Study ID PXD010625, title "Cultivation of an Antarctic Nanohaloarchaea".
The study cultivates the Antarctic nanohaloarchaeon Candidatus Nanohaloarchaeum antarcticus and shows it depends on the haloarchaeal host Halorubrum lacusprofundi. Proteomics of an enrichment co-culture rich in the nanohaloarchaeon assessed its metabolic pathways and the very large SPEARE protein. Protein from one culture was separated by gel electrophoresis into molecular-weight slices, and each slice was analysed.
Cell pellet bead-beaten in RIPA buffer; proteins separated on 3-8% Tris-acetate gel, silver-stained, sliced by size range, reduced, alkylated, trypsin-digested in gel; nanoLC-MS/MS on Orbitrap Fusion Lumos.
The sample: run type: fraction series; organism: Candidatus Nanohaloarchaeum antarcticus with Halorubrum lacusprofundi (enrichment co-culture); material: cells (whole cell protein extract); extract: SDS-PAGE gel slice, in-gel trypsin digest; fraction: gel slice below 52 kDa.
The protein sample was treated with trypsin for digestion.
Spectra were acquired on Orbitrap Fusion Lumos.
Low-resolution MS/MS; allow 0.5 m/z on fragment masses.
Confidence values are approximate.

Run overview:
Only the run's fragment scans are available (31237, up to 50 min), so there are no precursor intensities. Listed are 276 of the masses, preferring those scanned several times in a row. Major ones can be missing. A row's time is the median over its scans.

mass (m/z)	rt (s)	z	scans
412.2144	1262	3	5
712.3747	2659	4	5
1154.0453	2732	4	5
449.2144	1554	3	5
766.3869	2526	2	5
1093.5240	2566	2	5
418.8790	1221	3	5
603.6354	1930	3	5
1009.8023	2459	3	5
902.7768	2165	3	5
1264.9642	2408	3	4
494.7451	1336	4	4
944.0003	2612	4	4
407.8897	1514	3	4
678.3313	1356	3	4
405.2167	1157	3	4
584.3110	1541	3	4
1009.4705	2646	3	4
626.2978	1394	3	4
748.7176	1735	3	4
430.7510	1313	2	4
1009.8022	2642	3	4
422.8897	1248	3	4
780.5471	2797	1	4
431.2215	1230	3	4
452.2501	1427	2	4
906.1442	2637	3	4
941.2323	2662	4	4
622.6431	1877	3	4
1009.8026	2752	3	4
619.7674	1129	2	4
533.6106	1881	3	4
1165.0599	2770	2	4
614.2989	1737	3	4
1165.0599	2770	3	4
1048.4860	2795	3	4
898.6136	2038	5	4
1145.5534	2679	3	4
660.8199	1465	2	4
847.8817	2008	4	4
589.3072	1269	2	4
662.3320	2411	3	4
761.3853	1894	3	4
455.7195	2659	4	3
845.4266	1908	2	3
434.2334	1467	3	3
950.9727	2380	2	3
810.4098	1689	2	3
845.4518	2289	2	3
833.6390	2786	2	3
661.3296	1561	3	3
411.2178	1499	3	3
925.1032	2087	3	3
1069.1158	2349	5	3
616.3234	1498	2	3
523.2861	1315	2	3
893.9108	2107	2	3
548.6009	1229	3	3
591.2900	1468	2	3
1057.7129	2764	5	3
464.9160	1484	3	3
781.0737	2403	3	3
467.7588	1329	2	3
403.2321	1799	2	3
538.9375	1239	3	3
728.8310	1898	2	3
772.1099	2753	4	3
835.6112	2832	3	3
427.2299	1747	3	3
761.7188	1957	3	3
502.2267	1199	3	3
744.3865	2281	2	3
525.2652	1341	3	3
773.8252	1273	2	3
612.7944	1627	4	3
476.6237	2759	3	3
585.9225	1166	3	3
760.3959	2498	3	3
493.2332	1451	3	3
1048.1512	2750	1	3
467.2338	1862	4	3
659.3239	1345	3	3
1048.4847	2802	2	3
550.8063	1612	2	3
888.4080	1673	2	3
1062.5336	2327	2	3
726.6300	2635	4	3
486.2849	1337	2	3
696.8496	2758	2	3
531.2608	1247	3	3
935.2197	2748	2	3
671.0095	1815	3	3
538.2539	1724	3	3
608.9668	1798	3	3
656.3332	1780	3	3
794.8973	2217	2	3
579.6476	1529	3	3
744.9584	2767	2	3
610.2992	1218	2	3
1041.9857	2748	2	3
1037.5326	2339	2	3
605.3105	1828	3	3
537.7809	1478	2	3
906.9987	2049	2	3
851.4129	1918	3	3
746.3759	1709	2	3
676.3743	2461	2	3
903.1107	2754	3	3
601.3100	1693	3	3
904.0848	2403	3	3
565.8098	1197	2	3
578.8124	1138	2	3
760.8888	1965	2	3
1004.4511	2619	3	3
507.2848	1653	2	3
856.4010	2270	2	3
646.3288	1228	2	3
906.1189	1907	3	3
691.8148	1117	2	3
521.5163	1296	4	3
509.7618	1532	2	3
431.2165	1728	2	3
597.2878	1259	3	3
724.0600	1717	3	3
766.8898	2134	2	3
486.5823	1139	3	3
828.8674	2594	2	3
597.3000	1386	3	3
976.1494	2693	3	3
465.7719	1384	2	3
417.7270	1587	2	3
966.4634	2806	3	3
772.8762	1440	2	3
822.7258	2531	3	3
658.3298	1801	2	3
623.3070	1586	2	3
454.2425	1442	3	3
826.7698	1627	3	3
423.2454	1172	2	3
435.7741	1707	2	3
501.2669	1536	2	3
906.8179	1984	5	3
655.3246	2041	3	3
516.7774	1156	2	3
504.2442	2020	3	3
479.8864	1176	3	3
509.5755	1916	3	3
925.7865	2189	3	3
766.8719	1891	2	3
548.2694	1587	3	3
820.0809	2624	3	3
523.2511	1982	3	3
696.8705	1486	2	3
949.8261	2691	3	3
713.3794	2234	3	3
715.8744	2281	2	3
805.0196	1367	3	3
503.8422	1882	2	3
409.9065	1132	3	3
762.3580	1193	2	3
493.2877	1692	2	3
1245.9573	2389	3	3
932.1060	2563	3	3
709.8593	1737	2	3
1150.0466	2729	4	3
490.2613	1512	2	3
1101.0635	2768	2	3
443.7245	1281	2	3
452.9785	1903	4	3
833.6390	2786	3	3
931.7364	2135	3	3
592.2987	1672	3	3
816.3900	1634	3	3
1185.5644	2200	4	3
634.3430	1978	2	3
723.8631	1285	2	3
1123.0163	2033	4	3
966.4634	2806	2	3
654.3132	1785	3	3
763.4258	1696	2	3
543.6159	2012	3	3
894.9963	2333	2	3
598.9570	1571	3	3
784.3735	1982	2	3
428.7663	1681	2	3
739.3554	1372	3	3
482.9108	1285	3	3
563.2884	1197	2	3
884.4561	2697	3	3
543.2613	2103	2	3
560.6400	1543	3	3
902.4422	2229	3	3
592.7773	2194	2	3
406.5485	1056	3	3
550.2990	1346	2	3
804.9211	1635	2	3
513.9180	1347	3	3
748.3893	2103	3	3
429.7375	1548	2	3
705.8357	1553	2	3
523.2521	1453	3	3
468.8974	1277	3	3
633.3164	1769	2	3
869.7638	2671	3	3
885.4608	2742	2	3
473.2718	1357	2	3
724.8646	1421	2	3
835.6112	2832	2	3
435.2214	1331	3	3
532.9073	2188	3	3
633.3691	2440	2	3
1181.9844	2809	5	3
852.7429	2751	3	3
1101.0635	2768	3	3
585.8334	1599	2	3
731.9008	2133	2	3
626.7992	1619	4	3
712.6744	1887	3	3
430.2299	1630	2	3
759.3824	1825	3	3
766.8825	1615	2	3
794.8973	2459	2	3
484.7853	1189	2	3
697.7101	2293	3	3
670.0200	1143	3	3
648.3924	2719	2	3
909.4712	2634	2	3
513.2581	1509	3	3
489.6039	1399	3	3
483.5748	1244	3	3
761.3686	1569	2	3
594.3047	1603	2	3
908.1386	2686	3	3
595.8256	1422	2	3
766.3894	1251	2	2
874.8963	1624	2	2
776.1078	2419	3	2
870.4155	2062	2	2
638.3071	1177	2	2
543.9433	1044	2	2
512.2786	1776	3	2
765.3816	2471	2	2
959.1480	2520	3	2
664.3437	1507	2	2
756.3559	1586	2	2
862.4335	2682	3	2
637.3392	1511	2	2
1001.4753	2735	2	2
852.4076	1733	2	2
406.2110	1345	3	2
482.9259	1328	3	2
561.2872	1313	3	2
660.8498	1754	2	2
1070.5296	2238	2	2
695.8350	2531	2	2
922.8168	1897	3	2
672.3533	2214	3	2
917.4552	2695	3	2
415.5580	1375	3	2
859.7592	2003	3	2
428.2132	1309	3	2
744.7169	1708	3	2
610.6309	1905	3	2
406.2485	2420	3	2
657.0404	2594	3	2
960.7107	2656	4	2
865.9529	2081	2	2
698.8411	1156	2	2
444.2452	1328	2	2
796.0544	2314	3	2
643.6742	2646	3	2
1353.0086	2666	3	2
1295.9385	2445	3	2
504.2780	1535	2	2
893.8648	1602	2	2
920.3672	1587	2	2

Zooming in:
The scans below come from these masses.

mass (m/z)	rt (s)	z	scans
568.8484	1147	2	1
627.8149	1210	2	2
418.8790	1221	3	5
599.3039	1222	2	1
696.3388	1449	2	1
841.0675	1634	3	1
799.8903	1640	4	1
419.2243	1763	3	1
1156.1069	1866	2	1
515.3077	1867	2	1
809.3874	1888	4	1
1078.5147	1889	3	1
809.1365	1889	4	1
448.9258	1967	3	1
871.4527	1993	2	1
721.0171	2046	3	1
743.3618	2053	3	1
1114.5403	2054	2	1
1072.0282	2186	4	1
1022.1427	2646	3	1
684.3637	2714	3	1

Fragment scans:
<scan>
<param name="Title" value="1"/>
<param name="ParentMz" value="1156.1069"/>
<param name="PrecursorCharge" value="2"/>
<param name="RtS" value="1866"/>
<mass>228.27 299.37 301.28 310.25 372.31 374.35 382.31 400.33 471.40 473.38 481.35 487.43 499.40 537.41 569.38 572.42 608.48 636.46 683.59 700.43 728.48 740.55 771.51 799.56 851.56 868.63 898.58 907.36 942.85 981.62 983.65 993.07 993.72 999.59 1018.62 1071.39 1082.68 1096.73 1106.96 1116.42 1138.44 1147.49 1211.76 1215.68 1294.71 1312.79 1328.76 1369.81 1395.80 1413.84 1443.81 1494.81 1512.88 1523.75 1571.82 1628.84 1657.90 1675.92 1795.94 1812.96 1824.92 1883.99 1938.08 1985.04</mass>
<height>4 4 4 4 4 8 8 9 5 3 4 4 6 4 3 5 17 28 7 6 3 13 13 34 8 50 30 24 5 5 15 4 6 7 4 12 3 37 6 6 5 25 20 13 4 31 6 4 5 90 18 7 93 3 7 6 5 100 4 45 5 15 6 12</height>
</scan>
Identified fragments: {"y(3) +AQR": 374.35, "y(4) +I": 487.43, "y(6) +PV": 683.59, "y(7) +G": 740.55, "y(8) +Q": 868.63, "y(9) +D": 983.65, "y(10) +L": 1096.73, "y(11) +D": 1211.76, "y(12) +T": 1312.79, "y(13) +T": 1413.84, "y(14) +V": 1512.88, "y(15) +Y": 1675.92, "y(16) +H": 1812.96, "y(16)(2+)": 907.36, "y(17) +A": 1883.99, "y(18) +T": 1985.04, "y(18)(2+)": 993.07, "y(20)(2+) +GV": 1071.39, "b(3) +VAG": 228.27, "b(6) +VTA": 499.40, "b(7) +H": 636.46, "b(8) +Y": 799.56, "b(9) +V": 898.58, "b(10) +T": 999.59, "b(12) +TD": 1215.68, "b(13) +L": 1328.76, "b(14) +D": 1443.81, "b(15) +Q": 1571.82, "b(16) +G": 1628.84, "b(18) +PV": 1824.92, "b(19) +I": 1938.08, "y(5)-NH3": 569.38, "y(8)-NH3": 851.56, "y(12)-H2O": 1294.71, "y(13)-H2O": 1395.80, "y(14)-H2O": 1494.81, "y(15)-H2O": 1657.90, "y(16)-NH3": 1795.94, "b(4)-NH3": 310.25, "b(6)-H2O": 481.35, "b(10)-H2O": 981.62, "b(11)-H2O": 1082.68, "a(4)": 299.37, "a(5)": 400.33, "a(6)": 471.40, "a(7)": 608.48, "a(8)": 771.51, "precursor-H2O(2+)": 1147.49}
Potential peptides:
- VAGVTAHYVTTDLDQGPVIAQR, 0.99

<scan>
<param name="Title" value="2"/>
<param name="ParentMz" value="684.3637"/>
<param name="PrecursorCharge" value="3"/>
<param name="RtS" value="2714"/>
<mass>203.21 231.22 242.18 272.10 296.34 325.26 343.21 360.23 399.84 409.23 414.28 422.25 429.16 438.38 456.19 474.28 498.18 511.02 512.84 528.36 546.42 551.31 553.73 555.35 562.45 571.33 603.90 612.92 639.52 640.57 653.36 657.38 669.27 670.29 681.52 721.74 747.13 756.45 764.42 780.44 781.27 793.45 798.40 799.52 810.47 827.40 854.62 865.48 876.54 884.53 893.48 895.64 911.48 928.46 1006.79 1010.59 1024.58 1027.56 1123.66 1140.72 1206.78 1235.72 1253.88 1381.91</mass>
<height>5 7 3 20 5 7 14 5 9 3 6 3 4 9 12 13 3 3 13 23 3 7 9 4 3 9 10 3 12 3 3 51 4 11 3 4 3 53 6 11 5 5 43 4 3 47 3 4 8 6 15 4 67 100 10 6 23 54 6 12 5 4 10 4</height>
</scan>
Identified fragments: {"y(2) +PR": 272.10, "y(3) +A": 343.21, "y(4) +A": 414.28, "y(5) +N": 528.36, "y(6) +E": 657.38, "y(7) +V": 756.45, "y(8) +A": 827.40, "y(9) +T": 928.46, "y(10) +V": 1027.56, "y(11) +L": 1140.72, "y(12) +I": 1253.88, "y(13) +Q": 1381.91, "b(2) +TE": 231.22, "b(3) +E": 360.23, "b(4) +N": 474.28, "b(6) +PV": 670.29, "b(7) +Q": 798.40, "b(7)(2+)": 399.84, "b(8) +I": 911.48, "b(9) +L": 1024.58, "b(9)(2+)": 512.84, "b(10) +V": 1123.66, "b(11)(2+) +T": 612.92, "y(3)-H2O": 325.26, "y(10)-NH3": 1010.59, "y(12)-H2O": 1235.72, "b(6)-NH3": 653.36, "b(8)-H2O": 893.48, "b(11)-H2O(2+)": 603.90, "b(12)-H2O(2+)": 639.52, "a(2)": 203.21, "b(7)-H2O or y(15)-H2O(2+)": 780.44, "b(7) iso1": 799.52}
Potential peptides:
- TEENPVQILVTAVENAAPR, 0.99

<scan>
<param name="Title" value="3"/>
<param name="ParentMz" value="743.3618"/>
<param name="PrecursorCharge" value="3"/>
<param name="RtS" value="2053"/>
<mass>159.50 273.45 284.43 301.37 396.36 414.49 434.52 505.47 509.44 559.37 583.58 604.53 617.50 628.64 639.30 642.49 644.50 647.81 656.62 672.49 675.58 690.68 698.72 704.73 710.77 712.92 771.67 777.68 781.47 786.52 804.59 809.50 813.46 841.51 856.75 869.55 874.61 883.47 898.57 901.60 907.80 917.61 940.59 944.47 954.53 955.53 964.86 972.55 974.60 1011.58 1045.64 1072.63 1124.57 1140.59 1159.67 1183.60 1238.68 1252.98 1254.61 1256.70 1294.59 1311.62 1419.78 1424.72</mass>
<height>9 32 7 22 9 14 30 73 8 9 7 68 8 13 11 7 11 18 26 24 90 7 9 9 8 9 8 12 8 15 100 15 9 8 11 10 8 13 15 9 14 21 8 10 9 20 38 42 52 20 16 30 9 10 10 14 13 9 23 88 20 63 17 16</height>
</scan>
Identified fragments: {"y(4)": 434.52, "y(5) +A": 505.47, "y(6) +V": 604.53, "y(7) +A": 675.58, "y(8) +E": 804.59, "y(9) +L": 917.61, "y(10) +G": 974.60, "y(11) +A": 1045.64, "y(12) +N": 1159.67, "y(13) +P": 1256.70, "y(14) +Y": 1419.78, "y(14)(2+)": 710.77, "y(18)(2+)": 964.86, "b(2) +NW": 301.37, "b(3) +L": 414.49, "b(5) +EE": 672.49, "b(6) +H": 809.50, "b(7) +Y": 972.55, "b(9) +PN": 1183.60, "b(10) +A": 1254.61, "b(11) +G": 1311.62, "b(11)(2+)": 656.62, "b(12) +L": 1424.72, "b(12)(2+)": 712.92, "b(13)(2+) +E": 777.68, "y(8)-H2O": 786.52, "b(2)-NH3": 284.43, "b(3)-H2O": 396.36, "b(7)-H2O": 954.53, "b(9)-H2O(2+)": 583.58, "a(2)": 273.45, "a(6)": 781.47, "b(7)-NH3 or y(18)-H2O(2+)": 955.53}
Potential peptides:
- NWLEEHYPNAGLEAVASTAR, 0.99

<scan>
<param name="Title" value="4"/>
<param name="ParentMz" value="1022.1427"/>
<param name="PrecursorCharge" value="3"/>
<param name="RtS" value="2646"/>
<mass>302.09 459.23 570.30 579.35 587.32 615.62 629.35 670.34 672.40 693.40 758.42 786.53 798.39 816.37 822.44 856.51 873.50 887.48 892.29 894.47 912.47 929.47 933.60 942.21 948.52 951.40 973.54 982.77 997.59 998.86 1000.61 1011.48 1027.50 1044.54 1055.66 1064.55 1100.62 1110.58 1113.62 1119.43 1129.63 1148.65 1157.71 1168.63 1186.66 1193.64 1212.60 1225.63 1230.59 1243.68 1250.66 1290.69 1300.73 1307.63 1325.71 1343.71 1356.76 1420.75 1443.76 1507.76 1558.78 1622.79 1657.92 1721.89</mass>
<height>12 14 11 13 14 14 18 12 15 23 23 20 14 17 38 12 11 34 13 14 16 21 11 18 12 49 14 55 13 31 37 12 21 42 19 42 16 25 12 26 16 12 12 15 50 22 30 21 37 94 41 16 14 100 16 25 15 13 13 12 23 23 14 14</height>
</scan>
Identified fragments: none made
Potential peptides: unassigned

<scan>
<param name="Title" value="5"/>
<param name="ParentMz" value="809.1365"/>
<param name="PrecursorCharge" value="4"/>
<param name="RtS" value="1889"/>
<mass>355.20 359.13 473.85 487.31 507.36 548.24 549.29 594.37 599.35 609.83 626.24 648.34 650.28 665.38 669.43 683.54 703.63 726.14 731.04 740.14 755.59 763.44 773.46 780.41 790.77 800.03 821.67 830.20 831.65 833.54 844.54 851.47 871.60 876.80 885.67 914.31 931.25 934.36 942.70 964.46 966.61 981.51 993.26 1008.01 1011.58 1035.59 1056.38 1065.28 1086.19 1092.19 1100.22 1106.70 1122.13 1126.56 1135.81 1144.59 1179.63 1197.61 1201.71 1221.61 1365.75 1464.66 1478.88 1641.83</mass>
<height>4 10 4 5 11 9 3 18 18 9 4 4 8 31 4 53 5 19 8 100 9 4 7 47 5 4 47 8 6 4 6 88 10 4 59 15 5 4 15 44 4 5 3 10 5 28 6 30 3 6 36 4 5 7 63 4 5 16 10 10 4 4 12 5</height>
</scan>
Identified fragments: {"y(4)": 507.36, "y(5) +S": 594.37, "y(6) +A": 665.38, "y(7) +D": 780.41, "y(8) +A": 851.47, "y(9) +I": 964.46, "y(10) +A": 1035.59, "y(11) +A": 1106.70, "y(12) +D": 1221.61, "y(15) +GGE": 1464.66, "b(6)": 773.46, "b(7) +A": 844.54, "b(8) +H": 981.51, "b(10) +DT": 1197.61, "b(10)(2+)": 599.35, "b(12) +PA": 1365.75, "b(12)(2+)": 683.54, "b(13) +I": 1478.88, "b(13)(2+)": 740.14, "b(14) +Y": 1641.83, "b(14)(2+)": 821.67, "b(15)(2+) +Q": 885.67, "b(16)(2+) +G": 914.31, "b(16)(3+)": 609.83, "b(17)(2+) +G": 942.70, "b(20)(2+) +EDA": 1100.22, "b(21)(2+) +A": 1135.81, "y(7)-NH3": 763.44, "y(8)-H2O": 833.54, "b(10)-H2O": 1179.63, "b(13)-H2O(2+)": 731.04}
Potential peptides:
- NRPIYEAHDTPAIYQGGEDAAIADASFNAR, 0.99

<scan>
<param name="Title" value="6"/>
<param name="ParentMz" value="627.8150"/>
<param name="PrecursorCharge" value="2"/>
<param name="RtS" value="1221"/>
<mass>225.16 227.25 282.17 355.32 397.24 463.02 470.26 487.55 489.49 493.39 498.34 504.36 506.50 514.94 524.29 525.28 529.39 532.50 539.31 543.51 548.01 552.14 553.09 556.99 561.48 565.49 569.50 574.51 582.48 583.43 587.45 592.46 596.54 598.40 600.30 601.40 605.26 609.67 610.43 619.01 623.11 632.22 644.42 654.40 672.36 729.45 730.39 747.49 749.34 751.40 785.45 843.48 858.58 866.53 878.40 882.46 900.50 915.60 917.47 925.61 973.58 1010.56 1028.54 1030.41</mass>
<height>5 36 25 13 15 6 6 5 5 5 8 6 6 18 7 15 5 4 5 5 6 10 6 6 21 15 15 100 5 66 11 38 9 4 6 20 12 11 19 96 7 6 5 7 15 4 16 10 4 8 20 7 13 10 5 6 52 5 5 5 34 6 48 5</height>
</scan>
Identified fragments: {"y(2) +HA": 227.25, "y(3) +K": 355.32, "y(4) +D": 470.26, "y(5) +L": 583.43, "y(6) +F": 730.39, "y(7) +K": 858.58, "y(8) +D": 973.58, "b(2) +[+57.0215]-SH": 282.17, "b(3) +D": 397.24, "b(4) +K": 525.28, "b(5) +F": 672.36, "b(6) +L": 785.45, "b(7) +D": 900.50, "b(8) +K": 1028.54, "b(8)(2+)": 514.94, "b(5)-H2O": 654.40, "b(7)-H2O": 882.46, "b(8)-H2O": 1010.56, "a(5)": 644.42, "precursor-H2O(2+)": 619.01}
Potential peptides:
- [+57.0215]-SHDKFLDKHA, 0.45
- SH[+57.0215]DKFLDKHA, 0.25
The fragments leave the site open.

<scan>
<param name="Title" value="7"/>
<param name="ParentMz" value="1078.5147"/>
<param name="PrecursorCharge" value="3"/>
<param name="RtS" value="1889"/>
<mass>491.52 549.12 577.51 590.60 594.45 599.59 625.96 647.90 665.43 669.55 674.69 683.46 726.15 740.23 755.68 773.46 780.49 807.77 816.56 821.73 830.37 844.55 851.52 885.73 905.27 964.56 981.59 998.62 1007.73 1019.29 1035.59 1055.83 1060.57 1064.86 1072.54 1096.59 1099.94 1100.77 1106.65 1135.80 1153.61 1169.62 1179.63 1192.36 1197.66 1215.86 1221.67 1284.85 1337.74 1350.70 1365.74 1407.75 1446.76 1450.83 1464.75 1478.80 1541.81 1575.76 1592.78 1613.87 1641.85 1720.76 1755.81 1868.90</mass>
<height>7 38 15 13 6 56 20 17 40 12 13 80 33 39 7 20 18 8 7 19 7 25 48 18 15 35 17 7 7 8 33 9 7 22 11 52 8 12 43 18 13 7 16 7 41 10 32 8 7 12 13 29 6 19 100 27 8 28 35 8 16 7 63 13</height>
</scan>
Same neutral mass as scan 5, at another charge and at about the same time. Shared peaks include that scan's y(6), y(7), y(8), y(9), y(10), y(11), y(12) and y(15).
Identified fragments: {"y(5)": 594.45, "y(6) +A": 665.43, "y(7) +D": 780.49, "y(8) +A": 851.52, "y(9) +I": 964.56, "y(10) +A": 1035.59, "y(11) +A": 1106.65, "y(12) +D": 1221.67, "y(13) +E": 1350.70, "y(14) +G": 1407.75, "y(15) +G": 1464.75, "y(16) +Q": 1592.78, "y(17) +Y": 1755.81, "y(18) +I": 1868.90, "y(20)(2+) +PA": 1019.29, "b(6)": 773.46, "b(7) +A": 844.55, "b(8) +H": 981.59, "b(8)(2+)": 491.52, "b(9) +D": 1096.59, "b(9)(2+)": 549.12, "b(10) +T": 1197.66, "b(10)(2+)": 599.59, "b(11)(2+) +P": 647.90, "b(12) +A": 1365.74, "b(12)(2+)": 683.46, "b(13) +I": 1478.80, "b(13)(2+)": 740.23, "b(14) +Y": 1641.85, "b(15)(2+) +Q": 885.73, "b(19)(2+)": 1064.86, "b(20)(2+) +A": 1099.94, "b(21)(2+) +A": 1135.80, "b(22)(2+) +I": 1192.36, "y(15)-H2O": 1446.76, "y(16)-NH3": 1575.76, "y(21)-H2O(2+)": 1060.57, "b(10)-H2O": 1179.63, "b(16)-H2O(2+)": 905.27, "b(19)-H2O(2+)": 1055.83, "a(7)": 816.56, "a(10)": 1169.62, "a(12)": 1337.74, "a(13)": 1450.83, "a(14)": 1613.87, "precursor-H2O(3+)": 1072.54}
Potential peptides:
- NRPIYEAHDTPAIYQGGEDAAIADASFNAR, 0.99

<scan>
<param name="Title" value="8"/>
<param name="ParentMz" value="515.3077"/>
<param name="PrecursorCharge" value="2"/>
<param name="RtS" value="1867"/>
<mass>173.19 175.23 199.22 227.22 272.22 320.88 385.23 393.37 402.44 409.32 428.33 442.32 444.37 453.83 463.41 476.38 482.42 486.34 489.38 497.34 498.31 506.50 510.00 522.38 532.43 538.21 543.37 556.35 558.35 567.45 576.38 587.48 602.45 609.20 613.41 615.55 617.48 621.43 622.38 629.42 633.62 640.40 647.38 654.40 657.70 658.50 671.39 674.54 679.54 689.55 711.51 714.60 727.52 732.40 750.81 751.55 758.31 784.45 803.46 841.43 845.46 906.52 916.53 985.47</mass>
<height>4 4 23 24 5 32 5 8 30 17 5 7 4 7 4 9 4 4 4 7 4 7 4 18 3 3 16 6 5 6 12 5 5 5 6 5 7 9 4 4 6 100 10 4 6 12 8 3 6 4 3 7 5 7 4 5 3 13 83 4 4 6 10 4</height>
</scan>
Identified fragments: {"y(1) +R": 175.23, "y(2) +P": 272.22, "y(3) +I": 385.23, "y(4) +G": 442.32, "y(5) +T": 543.37, "y(6) +P": 640.40, "y(6)(2+)": 320.88, "y(7) +Y": 803.46, "y(7)(2+)": 402.44, "y(8) +I": 916.53, "b(2) +II": 227.22, "a(2)": 199.22}
Potential peptides:
- IIYPTGIPR, 0.99

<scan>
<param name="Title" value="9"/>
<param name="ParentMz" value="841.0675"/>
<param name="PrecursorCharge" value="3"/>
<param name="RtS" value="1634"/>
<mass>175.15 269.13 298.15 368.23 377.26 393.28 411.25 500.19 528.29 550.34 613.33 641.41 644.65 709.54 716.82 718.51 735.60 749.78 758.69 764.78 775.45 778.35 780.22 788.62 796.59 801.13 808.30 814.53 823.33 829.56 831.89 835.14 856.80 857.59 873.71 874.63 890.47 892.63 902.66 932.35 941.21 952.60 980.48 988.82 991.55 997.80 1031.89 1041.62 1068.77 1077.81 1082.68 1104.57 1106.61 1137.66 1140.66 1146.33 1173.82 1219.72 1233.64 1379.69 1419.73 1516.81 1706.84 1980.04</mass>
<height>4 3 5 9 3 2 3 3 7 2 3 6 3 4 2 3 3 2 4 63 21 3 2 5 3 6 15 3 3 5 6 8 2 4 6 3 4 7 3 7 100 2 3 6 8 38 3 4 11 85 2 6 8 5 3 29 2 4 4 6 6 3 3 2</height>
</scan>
Identified fragments: {"y(1) +R": 175.15, "y(3) +SD": 377.26, "y(6) +VLE": 718.51, "y(7) +G": 775.45, "y(8) +D": 890.47, "y(9) +T": 991.55, "y(10) +I": 1104.57, "y(11) +E": 1233.64, "y(13) +GE": 1419.73, "y(14)(2+) +R": 788.62, "y(16)(2+) +AH": 892.63, "y(17)(2+) +P": 941.21, "y(18)(2+) +L": 997.80, "y(19)(2+) +C[+57.0215]": 1077.81, "y(20)(2+) +H": 1146.33, "y(20)(3+)": 764.78, "y(21)(3+) +M": 808.30, "b(3) +VMH": 368.23, "b(4) +C[+57.0215]": 528.29, "b(5) +L": 641.41, "b(12)(2+)": 709.54, "b(16)(2+)": 902.66, "y(19)-H2O(2+)": 1068.77, "a(5)": 613.33, "precursor-H2O(3+)": 835.14}
Potential peptides:
- VMHC[+57.0215]LPAHRGEEITDGVLESDR, 0.99

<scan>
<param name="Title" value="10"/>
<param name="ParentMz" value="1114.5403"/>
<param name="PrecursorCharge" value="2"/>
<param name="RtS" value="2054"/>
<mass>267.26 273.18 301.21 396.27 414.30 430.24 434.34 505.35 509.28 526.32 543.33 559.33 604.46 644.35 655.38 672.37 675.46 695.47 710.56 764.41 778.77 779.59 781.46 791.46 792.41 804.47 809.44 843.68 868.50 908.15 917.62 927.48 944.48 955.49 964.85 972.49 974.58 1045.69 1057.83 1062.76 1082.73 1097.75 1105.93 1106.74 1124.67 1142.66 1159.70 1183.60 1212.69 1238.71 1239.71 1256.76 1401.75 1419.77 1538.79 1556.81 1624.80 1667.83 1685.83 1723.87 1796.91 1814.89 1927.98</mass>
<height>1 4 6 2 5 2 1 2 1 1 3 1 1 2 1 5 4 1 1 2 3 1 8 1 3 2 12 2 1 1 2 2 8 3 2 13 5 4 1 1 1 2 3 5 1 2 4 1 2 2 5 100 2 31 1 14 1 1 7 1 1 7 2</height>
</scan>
Same neutral mass as scan 3, in a different charge state and at about the same time. Recurring here: that scan's y(7), y(8), y(9), y(10), y(11), y(12), y(13) and y(14).
Identified fragments: {"y(4)": 434.34, "y(5) +A": 505.35, "y(6) +V": 604.46, "y(7) +A": 675.46, "y(8) +E": 804.47, "y(9) +L": 917.62, "y(10) +G": 974.58, "y(11) +A": 1045.69, "y(12) +N": 1159.70, "y(13) +P": 1256.76, "y(14) +Y": 1419.77, "y(15) +H": 1556.81, "y(16) +E": 1685.83, "y(17) +E": 1814.89, "b(2) +NW": 301.21, "b(3) +L": 414.30, "b(4) +E": 543.33, "b(5) +E": 672.37, "b(6) +H": 809.44, "b(7) +Y": 972.49, "b(9) +PN": 1183.60, "b(14)": 1624.80, "b(15) +V": 1723.87, "y(13)-H2O": 1238.71, "y(13)-NH3": 1239.71, "y(14)-H2O": 1401.75, "b(3)-H2O": 396.27, "b(4)-NH3": 526.32, "b(5)-NH3": 655.38, "b(6)-H2O": 791.46, "b(6)-NH3": 792.41, "b(7)-NH3": 955.49, "a(2)": 273.18, "a(6)": 781.46, "a(7)": 944.48}
Potential peptides:
- NWLEEHYPNAGLEAVASTAR, 0.99

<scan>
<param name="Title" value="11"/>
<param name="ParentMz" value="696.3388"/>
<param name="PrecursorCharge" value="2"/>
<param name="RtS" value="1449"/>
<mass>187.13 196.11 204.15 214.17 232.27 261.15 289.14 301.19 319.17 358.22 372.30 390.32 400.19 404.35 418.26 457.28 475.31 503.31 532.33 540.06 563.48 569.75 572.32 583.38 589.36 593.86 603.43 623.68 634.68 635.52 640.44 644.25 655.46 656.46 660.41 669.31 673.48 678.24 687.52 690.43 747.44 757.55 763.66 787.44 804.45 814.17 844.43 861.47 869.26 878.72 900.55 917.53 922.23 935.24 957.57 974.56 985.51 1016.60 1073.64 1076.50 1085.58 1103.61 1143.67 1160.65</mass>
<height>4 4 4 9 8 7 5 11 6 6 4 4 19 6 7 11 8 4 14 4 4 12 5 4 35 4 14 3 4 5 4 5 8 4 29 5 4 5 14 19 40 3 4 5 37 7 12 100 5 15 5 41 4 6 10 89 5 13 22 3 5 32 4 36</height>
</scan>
Identified fragments: none made
Potential peptides: not identified

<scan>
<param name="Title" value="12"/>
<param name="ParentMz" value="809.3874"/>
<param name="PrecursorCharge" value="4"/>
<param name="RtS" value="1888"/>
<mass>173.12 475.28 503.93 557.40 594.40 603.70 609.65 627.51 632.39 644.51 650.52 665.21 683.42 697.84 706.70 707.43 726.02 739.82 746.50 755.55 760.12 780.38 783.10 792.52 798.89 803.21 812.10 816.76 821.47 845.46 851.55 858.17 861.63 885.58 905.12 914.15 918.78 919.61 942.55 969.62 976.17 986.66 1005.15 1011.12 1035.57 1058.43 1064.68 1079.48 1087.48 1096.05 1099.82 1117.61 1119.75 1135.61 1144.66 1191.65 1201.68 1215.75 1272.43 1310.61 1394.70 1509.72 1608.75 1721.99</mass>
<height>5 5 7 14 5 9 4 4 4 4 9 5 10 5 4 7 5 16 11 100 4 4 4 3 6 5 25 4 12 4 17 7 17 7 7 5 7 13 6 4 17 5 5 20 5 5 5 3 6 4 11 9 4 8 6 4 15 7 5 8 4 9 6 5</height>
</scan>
Identified fragments: {"y(5)": 594.40, "y(6) +A": 665.21, "y(7) +D": 780.38, "y(8) +A": 851.55, "y(10) +AI": 1035.57, "b(5)": 644.51, "b(12)(2+)": 683.42, "b(13)(2+) +I": 739.82, "b(15)(2+) +YQ": 885.58, "b(16)(2+) +G": 914.15, "b(17)(2+) +G": 942.55, "b(19)(2+) +ED": 1064.68, "b(20)(2+) +A": 1099.82, "b(21)(2+) +A": 1135.61, "b(6)-H2O": 755.55, "b(9)-NH3": 1079.48, "b(16)-H2O(2+)": 905.12, "b(14)(2+) or y(24)(3+)": 821.47}
Potential peptides:
- NRPIYEAHDTPAIYQGGEDAAIADASFNAR selected as M+1, 0.99

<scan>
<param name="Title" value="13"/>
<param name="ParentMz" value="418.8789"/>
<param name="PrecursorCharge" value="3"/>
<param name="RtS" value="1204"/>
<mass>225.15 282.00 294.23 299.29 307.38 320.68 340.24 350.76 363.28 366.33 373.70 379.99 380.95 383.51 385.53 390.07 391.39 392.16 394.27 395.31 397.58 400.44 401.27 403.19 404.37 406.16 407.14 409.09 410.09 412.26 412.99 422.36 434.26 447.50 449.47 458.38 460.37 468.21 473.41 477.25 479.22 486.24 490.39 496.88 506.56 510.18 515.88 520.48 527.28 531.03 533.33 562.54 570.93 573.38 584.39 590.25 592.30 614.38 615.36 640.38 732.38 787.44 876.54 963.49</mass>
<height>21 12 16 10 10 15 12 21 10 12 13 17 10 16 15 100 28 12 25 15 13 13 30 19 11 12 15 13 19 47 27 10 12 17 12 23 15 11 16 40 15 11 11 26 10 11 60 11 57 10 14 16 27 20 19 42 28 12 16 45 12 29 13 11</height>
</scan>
Identified fragments: {"y(3) +KH[+57.0215]A": 412.26, "y(4) +D": 527.28, "y(5) +L": 640.38, "y(5)(2+)": 320.68, "y(6) +F": 787.44, "y(7)(2+) +K": 458.38, "y(8)(2+) +D": 515.88, "y(9)(2+) +H": 584.39, "y(9)(3+)": 390.07, "b(2) +SH": 225.15, "b(3) +D": 340.24, "b(4) +K": 468.21, "b(5) +F": 615.36, "b(7)(2+) +LD": 422.36, "b(8)(2+) +K": 486.24, "b(8)-H2O(2+)": 477.25, "y(6)(2+) or y(3)-H2O": 394.27}
Potential peptides:
- SHDKFLDKH[+57.0215]A, 0.70

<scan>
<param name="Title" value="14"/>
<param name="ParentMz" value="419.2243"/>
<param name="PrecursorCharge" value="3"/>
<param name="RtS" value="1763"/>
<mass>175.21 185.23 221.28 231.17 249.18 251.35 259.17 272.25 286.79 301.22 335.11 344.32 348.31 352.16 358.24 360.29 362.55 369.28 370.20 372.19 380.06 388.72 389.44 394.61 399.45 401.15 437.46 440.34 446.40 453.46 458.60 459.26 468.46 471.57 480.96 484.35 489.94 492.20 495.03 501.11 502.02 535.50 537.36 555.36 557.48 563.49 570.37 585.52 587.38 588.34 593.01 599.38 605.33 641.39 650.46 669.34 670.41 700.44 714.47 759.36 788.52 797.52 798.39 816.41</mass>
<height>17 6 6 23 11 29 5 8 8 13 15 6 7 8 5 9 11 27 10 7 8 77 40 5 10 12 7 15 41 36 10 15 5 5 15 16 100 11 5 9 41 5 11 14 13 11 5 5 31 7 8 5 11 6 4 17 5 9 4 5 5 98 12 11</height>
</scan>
Identified fragments: {"y(1) +R": 175.21, "y(2) +P": 272.25, "y(3) +P": 369.28, "y(3)(2+)": 185.23, "y(4) +A": 440.34, "y(5) +F": 587.38, "y(6) +L": 700.44, "y(7) +P": 797.52, "y(7)(2+)": 399.45, "y(10)(2+) +SYH": 593.01, "b(4)": 459.26, "b(6) +PL": 669.34, "b(6)(2+)": 335.11, "b(7) +F": 816.41, "y(5)-NH3": 570.37, "y(5) iso1": 588.34, "b(6) iso1": 670.41, "y(7) iso1": 798.39}
Potential peptides:
- ASYHPLFAPPR, 0.99

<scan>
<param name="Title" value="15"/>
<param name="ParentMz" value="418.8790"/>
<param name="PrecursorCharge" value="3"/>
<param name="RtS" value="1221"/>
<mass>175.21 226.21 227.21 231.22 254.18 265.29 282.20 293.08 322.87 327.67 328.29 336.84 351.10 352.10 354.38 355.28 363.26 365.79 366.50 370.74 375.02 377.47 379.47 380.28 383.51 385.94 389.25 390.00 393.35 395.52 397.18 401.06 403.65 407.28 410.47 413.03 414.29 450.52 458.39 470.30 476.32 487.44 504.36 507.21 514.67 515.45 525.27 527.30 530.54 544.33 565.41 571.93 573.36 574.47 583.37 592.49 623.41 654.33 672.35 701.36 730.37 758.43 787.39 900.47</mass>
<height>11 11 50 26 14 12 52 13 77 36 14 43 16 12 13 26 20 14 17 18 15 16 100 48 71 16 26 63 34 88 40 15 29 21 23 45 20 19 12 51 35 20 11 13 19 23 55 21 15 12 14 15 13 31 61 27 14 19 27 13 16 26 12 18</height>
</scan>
Identified fragments: {"y(2) +HA": 227.21, "y(3) +K": 355.28, "y(4) +D": 470.30, "y(6) +FL": 730.37, "y(6)(2+)": 365.79, "y(8)(2+) +DK": 487.44, "b(2) +[+57.0215]-SH": 282.20, "b(3) +D": 397.18, "b(4) +K": 525.27, "b(5) +F": 672.35, "b(5)(2+)": 336.84, "b(6)(2+) +L": 393.35, "b(7) +D": 900.47, "b(5)-H2O": 654.33, "b(5)-H2O(2+)": 327.67, "b(9)-H2O(2+)": 574.47, "a(2)": 254.18, "y(5) or b(9)(2+)": 583.37, "precursor-H2O(3+)": 413.03}
Potential peptides:
- [+57.0215]-SHDKFLDKHA, 0.40
- SH[+57.0215]DKFLDKHA, 0.35
The fragments leave the site open.

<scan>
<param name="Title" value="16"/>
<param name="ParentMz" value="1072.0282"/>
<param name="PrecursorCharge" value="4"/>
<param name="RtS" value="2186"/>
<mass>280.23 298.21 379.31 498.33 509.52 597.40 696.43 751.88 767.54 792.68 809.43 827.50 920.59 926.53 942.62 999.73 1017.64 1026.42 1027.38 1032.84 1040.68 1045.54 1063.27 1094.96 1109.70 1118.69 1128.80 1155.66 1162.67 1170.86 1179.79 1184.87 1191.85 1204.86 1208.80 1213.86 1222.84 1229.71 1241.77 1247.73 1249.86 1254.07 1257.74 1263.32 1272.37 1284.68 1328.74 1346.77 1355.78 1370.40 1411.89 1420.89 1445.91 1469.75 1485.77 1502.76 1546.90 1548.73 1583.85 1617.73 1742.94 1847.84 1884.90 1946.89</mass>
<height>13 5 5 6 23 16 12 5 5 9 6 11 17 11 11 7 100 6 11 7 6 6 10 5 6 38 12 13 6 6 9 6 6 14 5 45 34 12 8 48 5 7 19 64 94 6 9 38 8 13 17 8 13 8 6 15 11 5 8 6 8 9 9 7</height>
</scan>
Identified fragments: {"y(8)": 920.59, "y(9) +P": 1017.64, "y(9)(2+)": 509.52, "y(10) +T": 1118.69, "y(11) +E": 1247.73, "y(12) +V": 1346.77, "y(13) +V": 1445.91, "y(14) +T": 1546.90, "y(16) +PV": 1742.94, "b(5)": 498.33, "b(6) +V": 597.40, "b(7) +V": 696.43, "b(8) +M": 827.50, "b(9) +V": 926.53, "b(10) +N": 1040.68, "b(11) +D": 1155.66, "b(12) +E": 1284.68, "b(13) +A": 1355.78, "b(14) +N": 1469.75, "b(21)(2+)": 1128.80, "b(23)(2+) +TS": 1222.84, "b(24)(2+) +V": 1272.37, "b(26)(2+) +PV": 1370.40, "b(27)(2+) +T": 1420.89, "y(9)-H2O": 999.73, "y(12)-H2O": 1328.74, "b(8)-H2O": 809.43, "b(23)-H2O(2+)": 1213.86, "b(27)-H2O(2+)": 1411.89, "y(11)-H2O or y(23)-H2O(2+)": 1229.71, "y(35)(3+) or b(24)-H2O(2+)": 1263.32}
Potential peptides:
- AGMTHVVMVNDEANSPREGMETSVPVTVVETPPMYAVALR, 0.99

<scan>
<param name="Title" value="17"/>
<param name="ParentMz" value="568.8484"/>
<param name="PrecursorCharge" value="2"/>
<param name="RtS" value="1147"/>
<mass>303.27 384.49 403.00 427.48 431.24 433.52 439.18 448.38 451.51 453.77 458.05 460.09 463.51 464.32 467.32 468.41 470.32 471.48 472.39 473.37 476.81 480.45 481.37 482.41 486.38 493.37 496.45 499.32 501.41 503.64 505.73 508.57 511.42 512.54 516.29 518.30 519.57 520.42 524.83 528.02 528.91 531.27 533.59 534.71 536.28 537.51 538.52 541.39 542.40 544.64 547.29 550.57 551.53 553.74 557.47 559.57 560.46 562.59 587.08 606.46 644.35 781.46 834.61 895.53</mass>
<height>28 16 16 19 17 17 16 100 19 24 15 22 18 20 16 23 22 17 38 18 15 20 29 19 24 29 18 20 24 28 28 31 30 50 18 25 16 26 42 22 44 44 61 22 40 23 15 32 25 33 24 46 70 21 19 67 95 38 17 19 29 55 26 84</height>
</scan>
Identified fragments: {"y(2) +KR": 303.27, "y(4) +VE": 531.27, "y(5) +L": 644.35, "y(6) +H": 781.46, "y(7) +N": 895.53, "y(7)(2+)": 448.38, "y(8)(2+) +K": 512.54, "b(4)": 493.37, "b(5) +L": 606.46, "b(7) +VE": 834.61, "precursor-H2O(2+)": 559.57}
Potential peptides:
- LKNHLVEKR, 0.99

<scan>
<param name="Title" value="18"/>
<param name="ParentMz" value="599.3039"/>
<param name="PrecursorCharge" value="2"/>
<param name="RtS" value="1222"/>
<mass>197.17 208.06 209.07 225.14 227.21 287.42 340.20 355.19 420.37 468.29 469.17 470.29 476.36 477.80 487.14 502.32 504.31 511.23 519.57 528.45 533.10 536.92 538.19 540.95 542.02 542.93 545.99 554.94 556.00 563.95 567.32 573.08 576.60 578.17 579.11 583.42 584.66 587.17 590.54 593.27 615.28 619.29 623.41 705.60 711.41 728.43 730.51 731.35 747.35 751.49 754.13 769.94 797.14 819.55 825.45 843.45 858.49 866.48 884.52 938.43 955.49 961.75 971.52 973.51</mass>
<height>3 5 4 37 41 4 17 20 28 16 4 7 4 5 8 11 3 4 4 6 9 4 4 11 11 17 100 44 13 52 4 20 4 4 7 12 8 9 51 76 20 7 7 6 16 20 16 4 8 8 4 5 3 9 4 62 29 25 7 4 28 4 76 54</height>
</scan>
Identified fragments: {"y(2) +HA": 227.21, "y(3) +K": 355.19, "y(4) +D": 470.29, "y(5) +L": 583.42, "y(6) +F": 730.51, "y(7) +K": 858.49, "y(8) +D": 973.51, "b(2) +SH": 225.14, "b(3) +D": 340.20, "b(4) +K": 468.29, "b(5) +F": 615.28, "b(6) +L": 728.43, "b(7) +D": 843.45, "b(8) +K": 971.52, "b(9)(2+) +H": 554.94, "y(8)-H2O": 955.49, "b(6)-NH3": 711.41, "b(7)-H2O": 825.45, "a(2)": 197.17, "precursor-H2O(2+)": 590.54, "b(4) iso1": 469.17, "y(6) iso1": 731.35}
Potential peptides:
- SHDKFLDKHA, 0.99

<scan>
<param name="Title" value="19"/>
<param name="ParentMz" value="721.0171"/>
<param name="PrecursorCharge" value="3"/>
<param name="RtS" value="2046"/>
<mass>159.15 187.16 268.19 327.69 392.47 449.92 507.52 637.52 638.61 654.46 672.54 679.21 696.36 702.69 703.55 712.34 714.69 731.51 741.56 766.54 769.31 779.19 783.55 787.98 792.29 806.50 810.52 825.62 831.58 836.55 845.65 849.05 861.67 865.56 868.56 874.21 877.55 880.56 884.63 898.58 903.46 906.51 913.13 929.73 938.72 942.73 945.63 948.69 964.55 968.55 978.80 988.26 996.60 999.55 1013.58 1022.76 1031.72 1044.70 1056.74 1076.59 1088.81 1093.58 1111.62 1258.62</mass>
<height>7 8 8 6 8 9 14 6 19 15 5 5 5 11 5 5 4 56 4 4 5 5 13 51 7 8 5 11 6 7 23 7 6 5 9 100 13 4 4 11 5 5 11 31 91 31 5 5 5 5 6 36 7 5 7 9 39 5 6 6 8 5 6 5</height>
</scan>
Identified fragments: {"y(5)": 654.46, "y(6) +E": 783.55, "y(6)(2+)": 392.47, "y(7) +D": 898.58, "y(7)(2+)": 449.92, "y(8) +D": 1013.58, "y(8)(2+)": 507.52, "y(10)(2+) +FD": 638.61, "y(11)(2+) +E": 702.69, "y(12)(2+) +G": 731.51, "y(13)(2+) +L": 787.98, "y(14)(2+) +D": 845.65, "y(15)(2+) +G": 874.21, "y(16)(2+) +E": 938.72, "y(17)(2+) +V": 988.26, "y(18)(2+) +S": 1031.72, "b(2) +VS": 187.16, "y(5)-NH3": 637.52, "y(6)-NH3": 766.54, "y(7)-H2O": 880.56, "y(8)-NH3": 996.60, "y(9)-NH3": 1111.62, "y(18)-H2O(2+)": 1022.76, "b(3)-H2O": 268.19, "b(9)-H2O": 868.56, "a(2)": 159.15}
Potential peptides:
- VSVEGDLGEFDDDEPRILR, 0.99

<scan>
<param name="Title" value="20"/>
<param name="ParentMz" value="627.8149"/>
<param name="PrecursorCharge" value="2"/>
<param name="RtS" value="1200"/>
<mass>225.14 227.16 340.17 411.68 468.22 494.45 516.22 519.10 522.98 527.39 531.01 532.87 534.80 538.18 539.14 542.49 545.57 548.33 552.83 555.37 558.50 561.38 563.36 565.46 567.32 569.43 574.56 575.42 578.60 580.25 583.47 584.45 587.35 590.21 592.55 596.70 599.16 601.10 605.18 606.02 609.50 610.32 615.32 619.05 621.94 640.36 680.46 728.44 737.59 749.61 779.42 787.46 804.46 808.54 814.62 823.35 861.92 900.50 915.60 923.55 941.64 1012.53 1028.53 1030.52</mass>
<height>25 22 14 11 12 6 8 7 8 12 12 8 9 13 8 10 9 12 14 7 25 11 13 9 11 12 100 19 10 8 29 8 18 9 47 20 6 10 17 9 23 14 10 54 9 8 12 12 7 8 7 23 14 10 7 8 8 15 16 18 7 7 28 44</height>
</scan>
Relative to scan 18, this peptide measures about 57.02 Da heavier. Shared peaks include that scan's b(2), b(3), b(4), b(5), b(6) and y(2). Moved by the same mass: that scan's b(7) to 900.50, b(8) to 1028.53, y(4) to 527.39, y(5) to 640.36, y(6) to 787.46.
Identified fragments: {"y(2) +HA": 227.16, "y(4) +D[+57.0215]K": 527.39, "y(5) +L": 640.36, "y(6) +F": 787.46, "y(7) +K": 915.60, "y(8) +D": 1030.52, "b(2) +SH": 225.14, "b(3) +D": 340.17, "b(4) +K": 468.22, "b(5) +F": 615.32, "b(6) +L": 728.44, "b(7) +D[+57.0215]": 900.50, "b(8) +K": 1028.53, "y(8)-H2O": 1012.53, "b(9)-H2O(2+)": 574.56, "a(5)": 587.35, "precursor-H2O(2+)": 619.05}
Potential peptides:
- SHDKFLD[+57.0215]KHA, 0.75

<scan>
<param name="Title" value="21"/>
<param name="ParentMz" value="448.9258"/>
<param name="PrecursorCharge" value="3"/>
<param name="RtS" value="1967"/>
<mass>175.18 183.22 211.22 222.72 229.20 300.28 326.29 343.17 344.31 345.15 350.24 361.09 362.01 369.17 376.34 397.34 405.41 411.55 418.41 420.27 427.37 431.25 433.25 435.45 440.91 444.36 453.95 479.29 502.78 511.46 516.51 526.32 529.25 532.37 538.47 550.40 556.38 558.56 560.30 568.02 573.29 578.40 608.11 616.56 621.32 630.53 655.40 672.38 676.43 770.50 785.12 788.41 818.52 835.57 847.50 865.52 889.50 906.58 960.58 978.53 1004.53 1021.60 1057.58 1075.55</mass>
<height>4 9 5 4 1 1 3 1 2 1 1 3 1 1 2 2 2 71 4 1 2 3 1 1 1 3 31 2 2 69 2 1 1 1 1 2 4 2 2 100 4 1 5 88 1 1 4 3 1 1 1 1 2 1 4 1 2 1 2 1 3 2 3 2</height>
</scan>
Identified fragments: {"y(1) +R": 175.18, "y(3) +LR": 444.36, "y(3)(2+)": 222.72, "y(4) +E": 573.29, "y(5) +V": 672.38, "y(6)(2+) +Y": 418.41, "y(7)(2+) +A": 453.95, "y(8)(2+) +D": 511.46, "y(9)(2+) +L": 568.02, "y(10)(2+) +P": 616.56, "y(10)(3+)": 411.55, "b(2) +LP": 211.22, "y(4)-NH3": 556.38, "y(6)-NH3": 818.52, "y(7)-NH3": 889.50, "y(8)-NH3": 1004.53, "a(2)": 183.22}
Potential peptides:
- LPLDAYVELRR, 0.99

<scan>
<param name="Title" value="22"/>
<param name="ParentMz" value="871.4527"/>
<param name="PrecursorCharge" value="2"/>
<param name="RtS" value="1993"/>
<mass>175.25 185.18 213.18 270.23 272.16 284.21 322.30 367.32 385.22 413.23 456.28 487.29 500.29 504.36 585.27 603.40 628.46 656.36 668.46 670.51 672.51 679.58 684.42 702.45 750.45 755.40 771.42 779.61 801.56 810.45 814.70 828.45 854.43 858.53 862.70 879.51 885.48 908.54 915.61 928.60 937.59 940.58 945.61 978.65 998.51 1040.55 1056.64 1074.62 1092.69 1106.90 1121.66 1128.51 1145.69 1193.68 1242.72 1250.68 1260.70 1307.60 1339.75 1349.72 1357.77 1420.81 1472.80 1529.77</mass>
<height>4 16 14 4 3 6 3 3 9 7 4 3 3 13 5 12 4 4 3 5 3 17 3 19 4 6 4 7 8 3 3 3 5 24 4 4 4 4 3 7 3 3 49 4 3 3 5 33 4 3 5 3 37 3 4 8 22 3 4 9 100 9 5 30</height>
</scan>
Identified fragments: {"y(1) +R": 175.25, "y(4) +SLE": 504.36, "y(5) +V": 603.40, "y(6) +V": 702.45, "y(7) +V": 801.56, "y(8) +G": 858.53, "y(9) +S": 945.61, "y(10) +E": 1074.62, "y(11) +A": 1145.69, "y(12) +D": 1260.70, "y(13) +P": 1357.77, "y(13)(2+)": 679.58, "y(14) +D": 1472.80, "y(15) +G": 1529.77, "b(2) +LV": 213.18, "b(3) +G": 270.23, "b(4) +D": 385.22, "b(7) +PDA": 668.46, "b(11)": 1040.55, "y(4)-NH3": 487.29, "y(6)-H2O": 684.42, "y(9)-NH3": 928.60, "y(10)-H2O": 1056.64, "y(12)-H2O": 1242.72, "y(13)-H2O": 1339.75, "b(4)-H2O": 367.32, "b(12)-H2O": 1121.66, "b(15)-H2O": 1420.81, "a(2)": 185.18}
Potential peptides:
- LVGDPDAESGVVVSLER, 0.99

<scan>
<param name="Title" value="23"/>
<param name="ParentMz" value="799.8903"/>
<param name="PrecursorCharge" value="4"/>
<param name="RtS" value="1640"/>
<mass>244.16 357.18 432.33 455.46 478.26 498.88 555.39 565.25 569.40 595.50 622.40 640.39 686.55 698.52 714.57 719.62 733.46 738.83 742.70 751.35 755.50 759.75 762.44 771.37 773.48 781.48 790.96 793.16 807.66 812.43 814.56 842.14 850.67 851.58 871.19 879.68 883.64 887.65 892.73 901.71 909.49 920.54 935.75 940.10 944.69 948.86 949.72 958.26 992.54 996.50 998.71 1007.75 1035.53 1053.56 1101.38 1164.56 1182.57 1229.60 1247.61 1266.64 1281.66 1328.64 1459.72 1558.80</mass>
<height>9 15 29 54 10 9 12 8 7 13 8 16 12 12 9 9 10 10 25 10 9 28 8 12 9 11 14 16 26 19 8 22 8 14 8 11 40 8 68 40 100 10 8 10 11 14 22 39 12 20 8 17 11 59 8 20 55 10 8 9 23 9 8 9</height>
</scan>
Identified fragments: {"y(4)": 432.33, "y(5) +H": 569.40, "y(6) +A": 640.39, "y(7) +D": 755.50, "y(8) +G": 812.43, "y(9) +P": 909.49, "y(9)(2+)": 455.46, "y(10) +S": 996.50, "y(10)(2+)": 498.88, "y(11) +G": 1053.56, "y(12) +E": 1182.57, "y(13) +V": 1281.66, "y(18)(2+)": 920.54, "b(2) +DK": 244.16, "b(3) +I": 357.18, "b(5) +VV": 555.39, "b(6) +M": 686.55, "b(7) +Q": 814.56, "b(15)(2+)": 807.66, "b(17)(2+) +ST": 901.71, "b(18)(2+) +L": 958.26, "b(19)(2+) +V": 1007.75, "y(6)-H2O": 622.40, "y(11)-H2O": 1035.53, "y(12)-H2O": 1164.56, "b(16)-H2O(2+)": 842.14, "b(17)-H2O(2+)": 892.73, "b(19)-H2O(2+)": 998.71}
Potential peptides:
- DKIVVMQGGYHGAQESTLVEGSPGDAHPSTK selected as M+1, 0.99

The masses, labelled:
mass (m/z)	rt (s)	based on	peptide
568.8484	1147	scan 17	LKNHLVEKR
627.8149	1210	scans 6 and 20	SHDKFLD[+57.0215]KHA (uncertain)
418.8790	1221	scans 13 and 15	SHDKFLDKH[+57.0215]A (uncertain)
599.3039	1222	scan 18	SHDKFLDKHA
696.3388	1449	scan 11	unlabelled
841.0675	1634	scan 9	VMHC[+57.0215]LPAHRGEEITDGVLESDR
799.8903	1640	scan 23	DKIVVMQGGYHGAQESTLVEGSPGDAHPSTK selected as M+1
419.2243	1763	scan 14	ASYHPLFAPPR
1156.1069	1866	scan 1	VAGVTAHYVTTDLDQGPVIAQR
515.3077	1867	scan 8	IIYPTGIPR
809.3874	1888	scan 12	NRPIYEAHDTPAIYQGGEDAAIADASFNAR selected as M+1
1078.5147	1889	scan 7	NRPIYEAHDTPAIYQGGEDAAIADASFNAR
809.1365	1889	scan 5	NRPIYEAHDTPAIYQGGEDAAIADASFNAR
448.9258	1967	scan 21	LPLDAYVELRR
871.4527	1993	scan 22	LVGDPDAESGVVVSLER
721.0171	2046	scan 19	VSVEGDLGEFDDDEPRILR
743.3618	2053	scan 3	NWLEEHYPNAGLEAVASTAR
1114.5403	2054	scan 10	NWLEEHYPNAGLEAVASTAR
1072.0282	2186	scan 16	AGMTHVVMVNDEANSPREGMETSVPVTVVETPPMYAVALR
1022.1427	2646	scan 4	unlabelled
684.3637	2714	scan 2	TEENPVQILVTAVENAAPR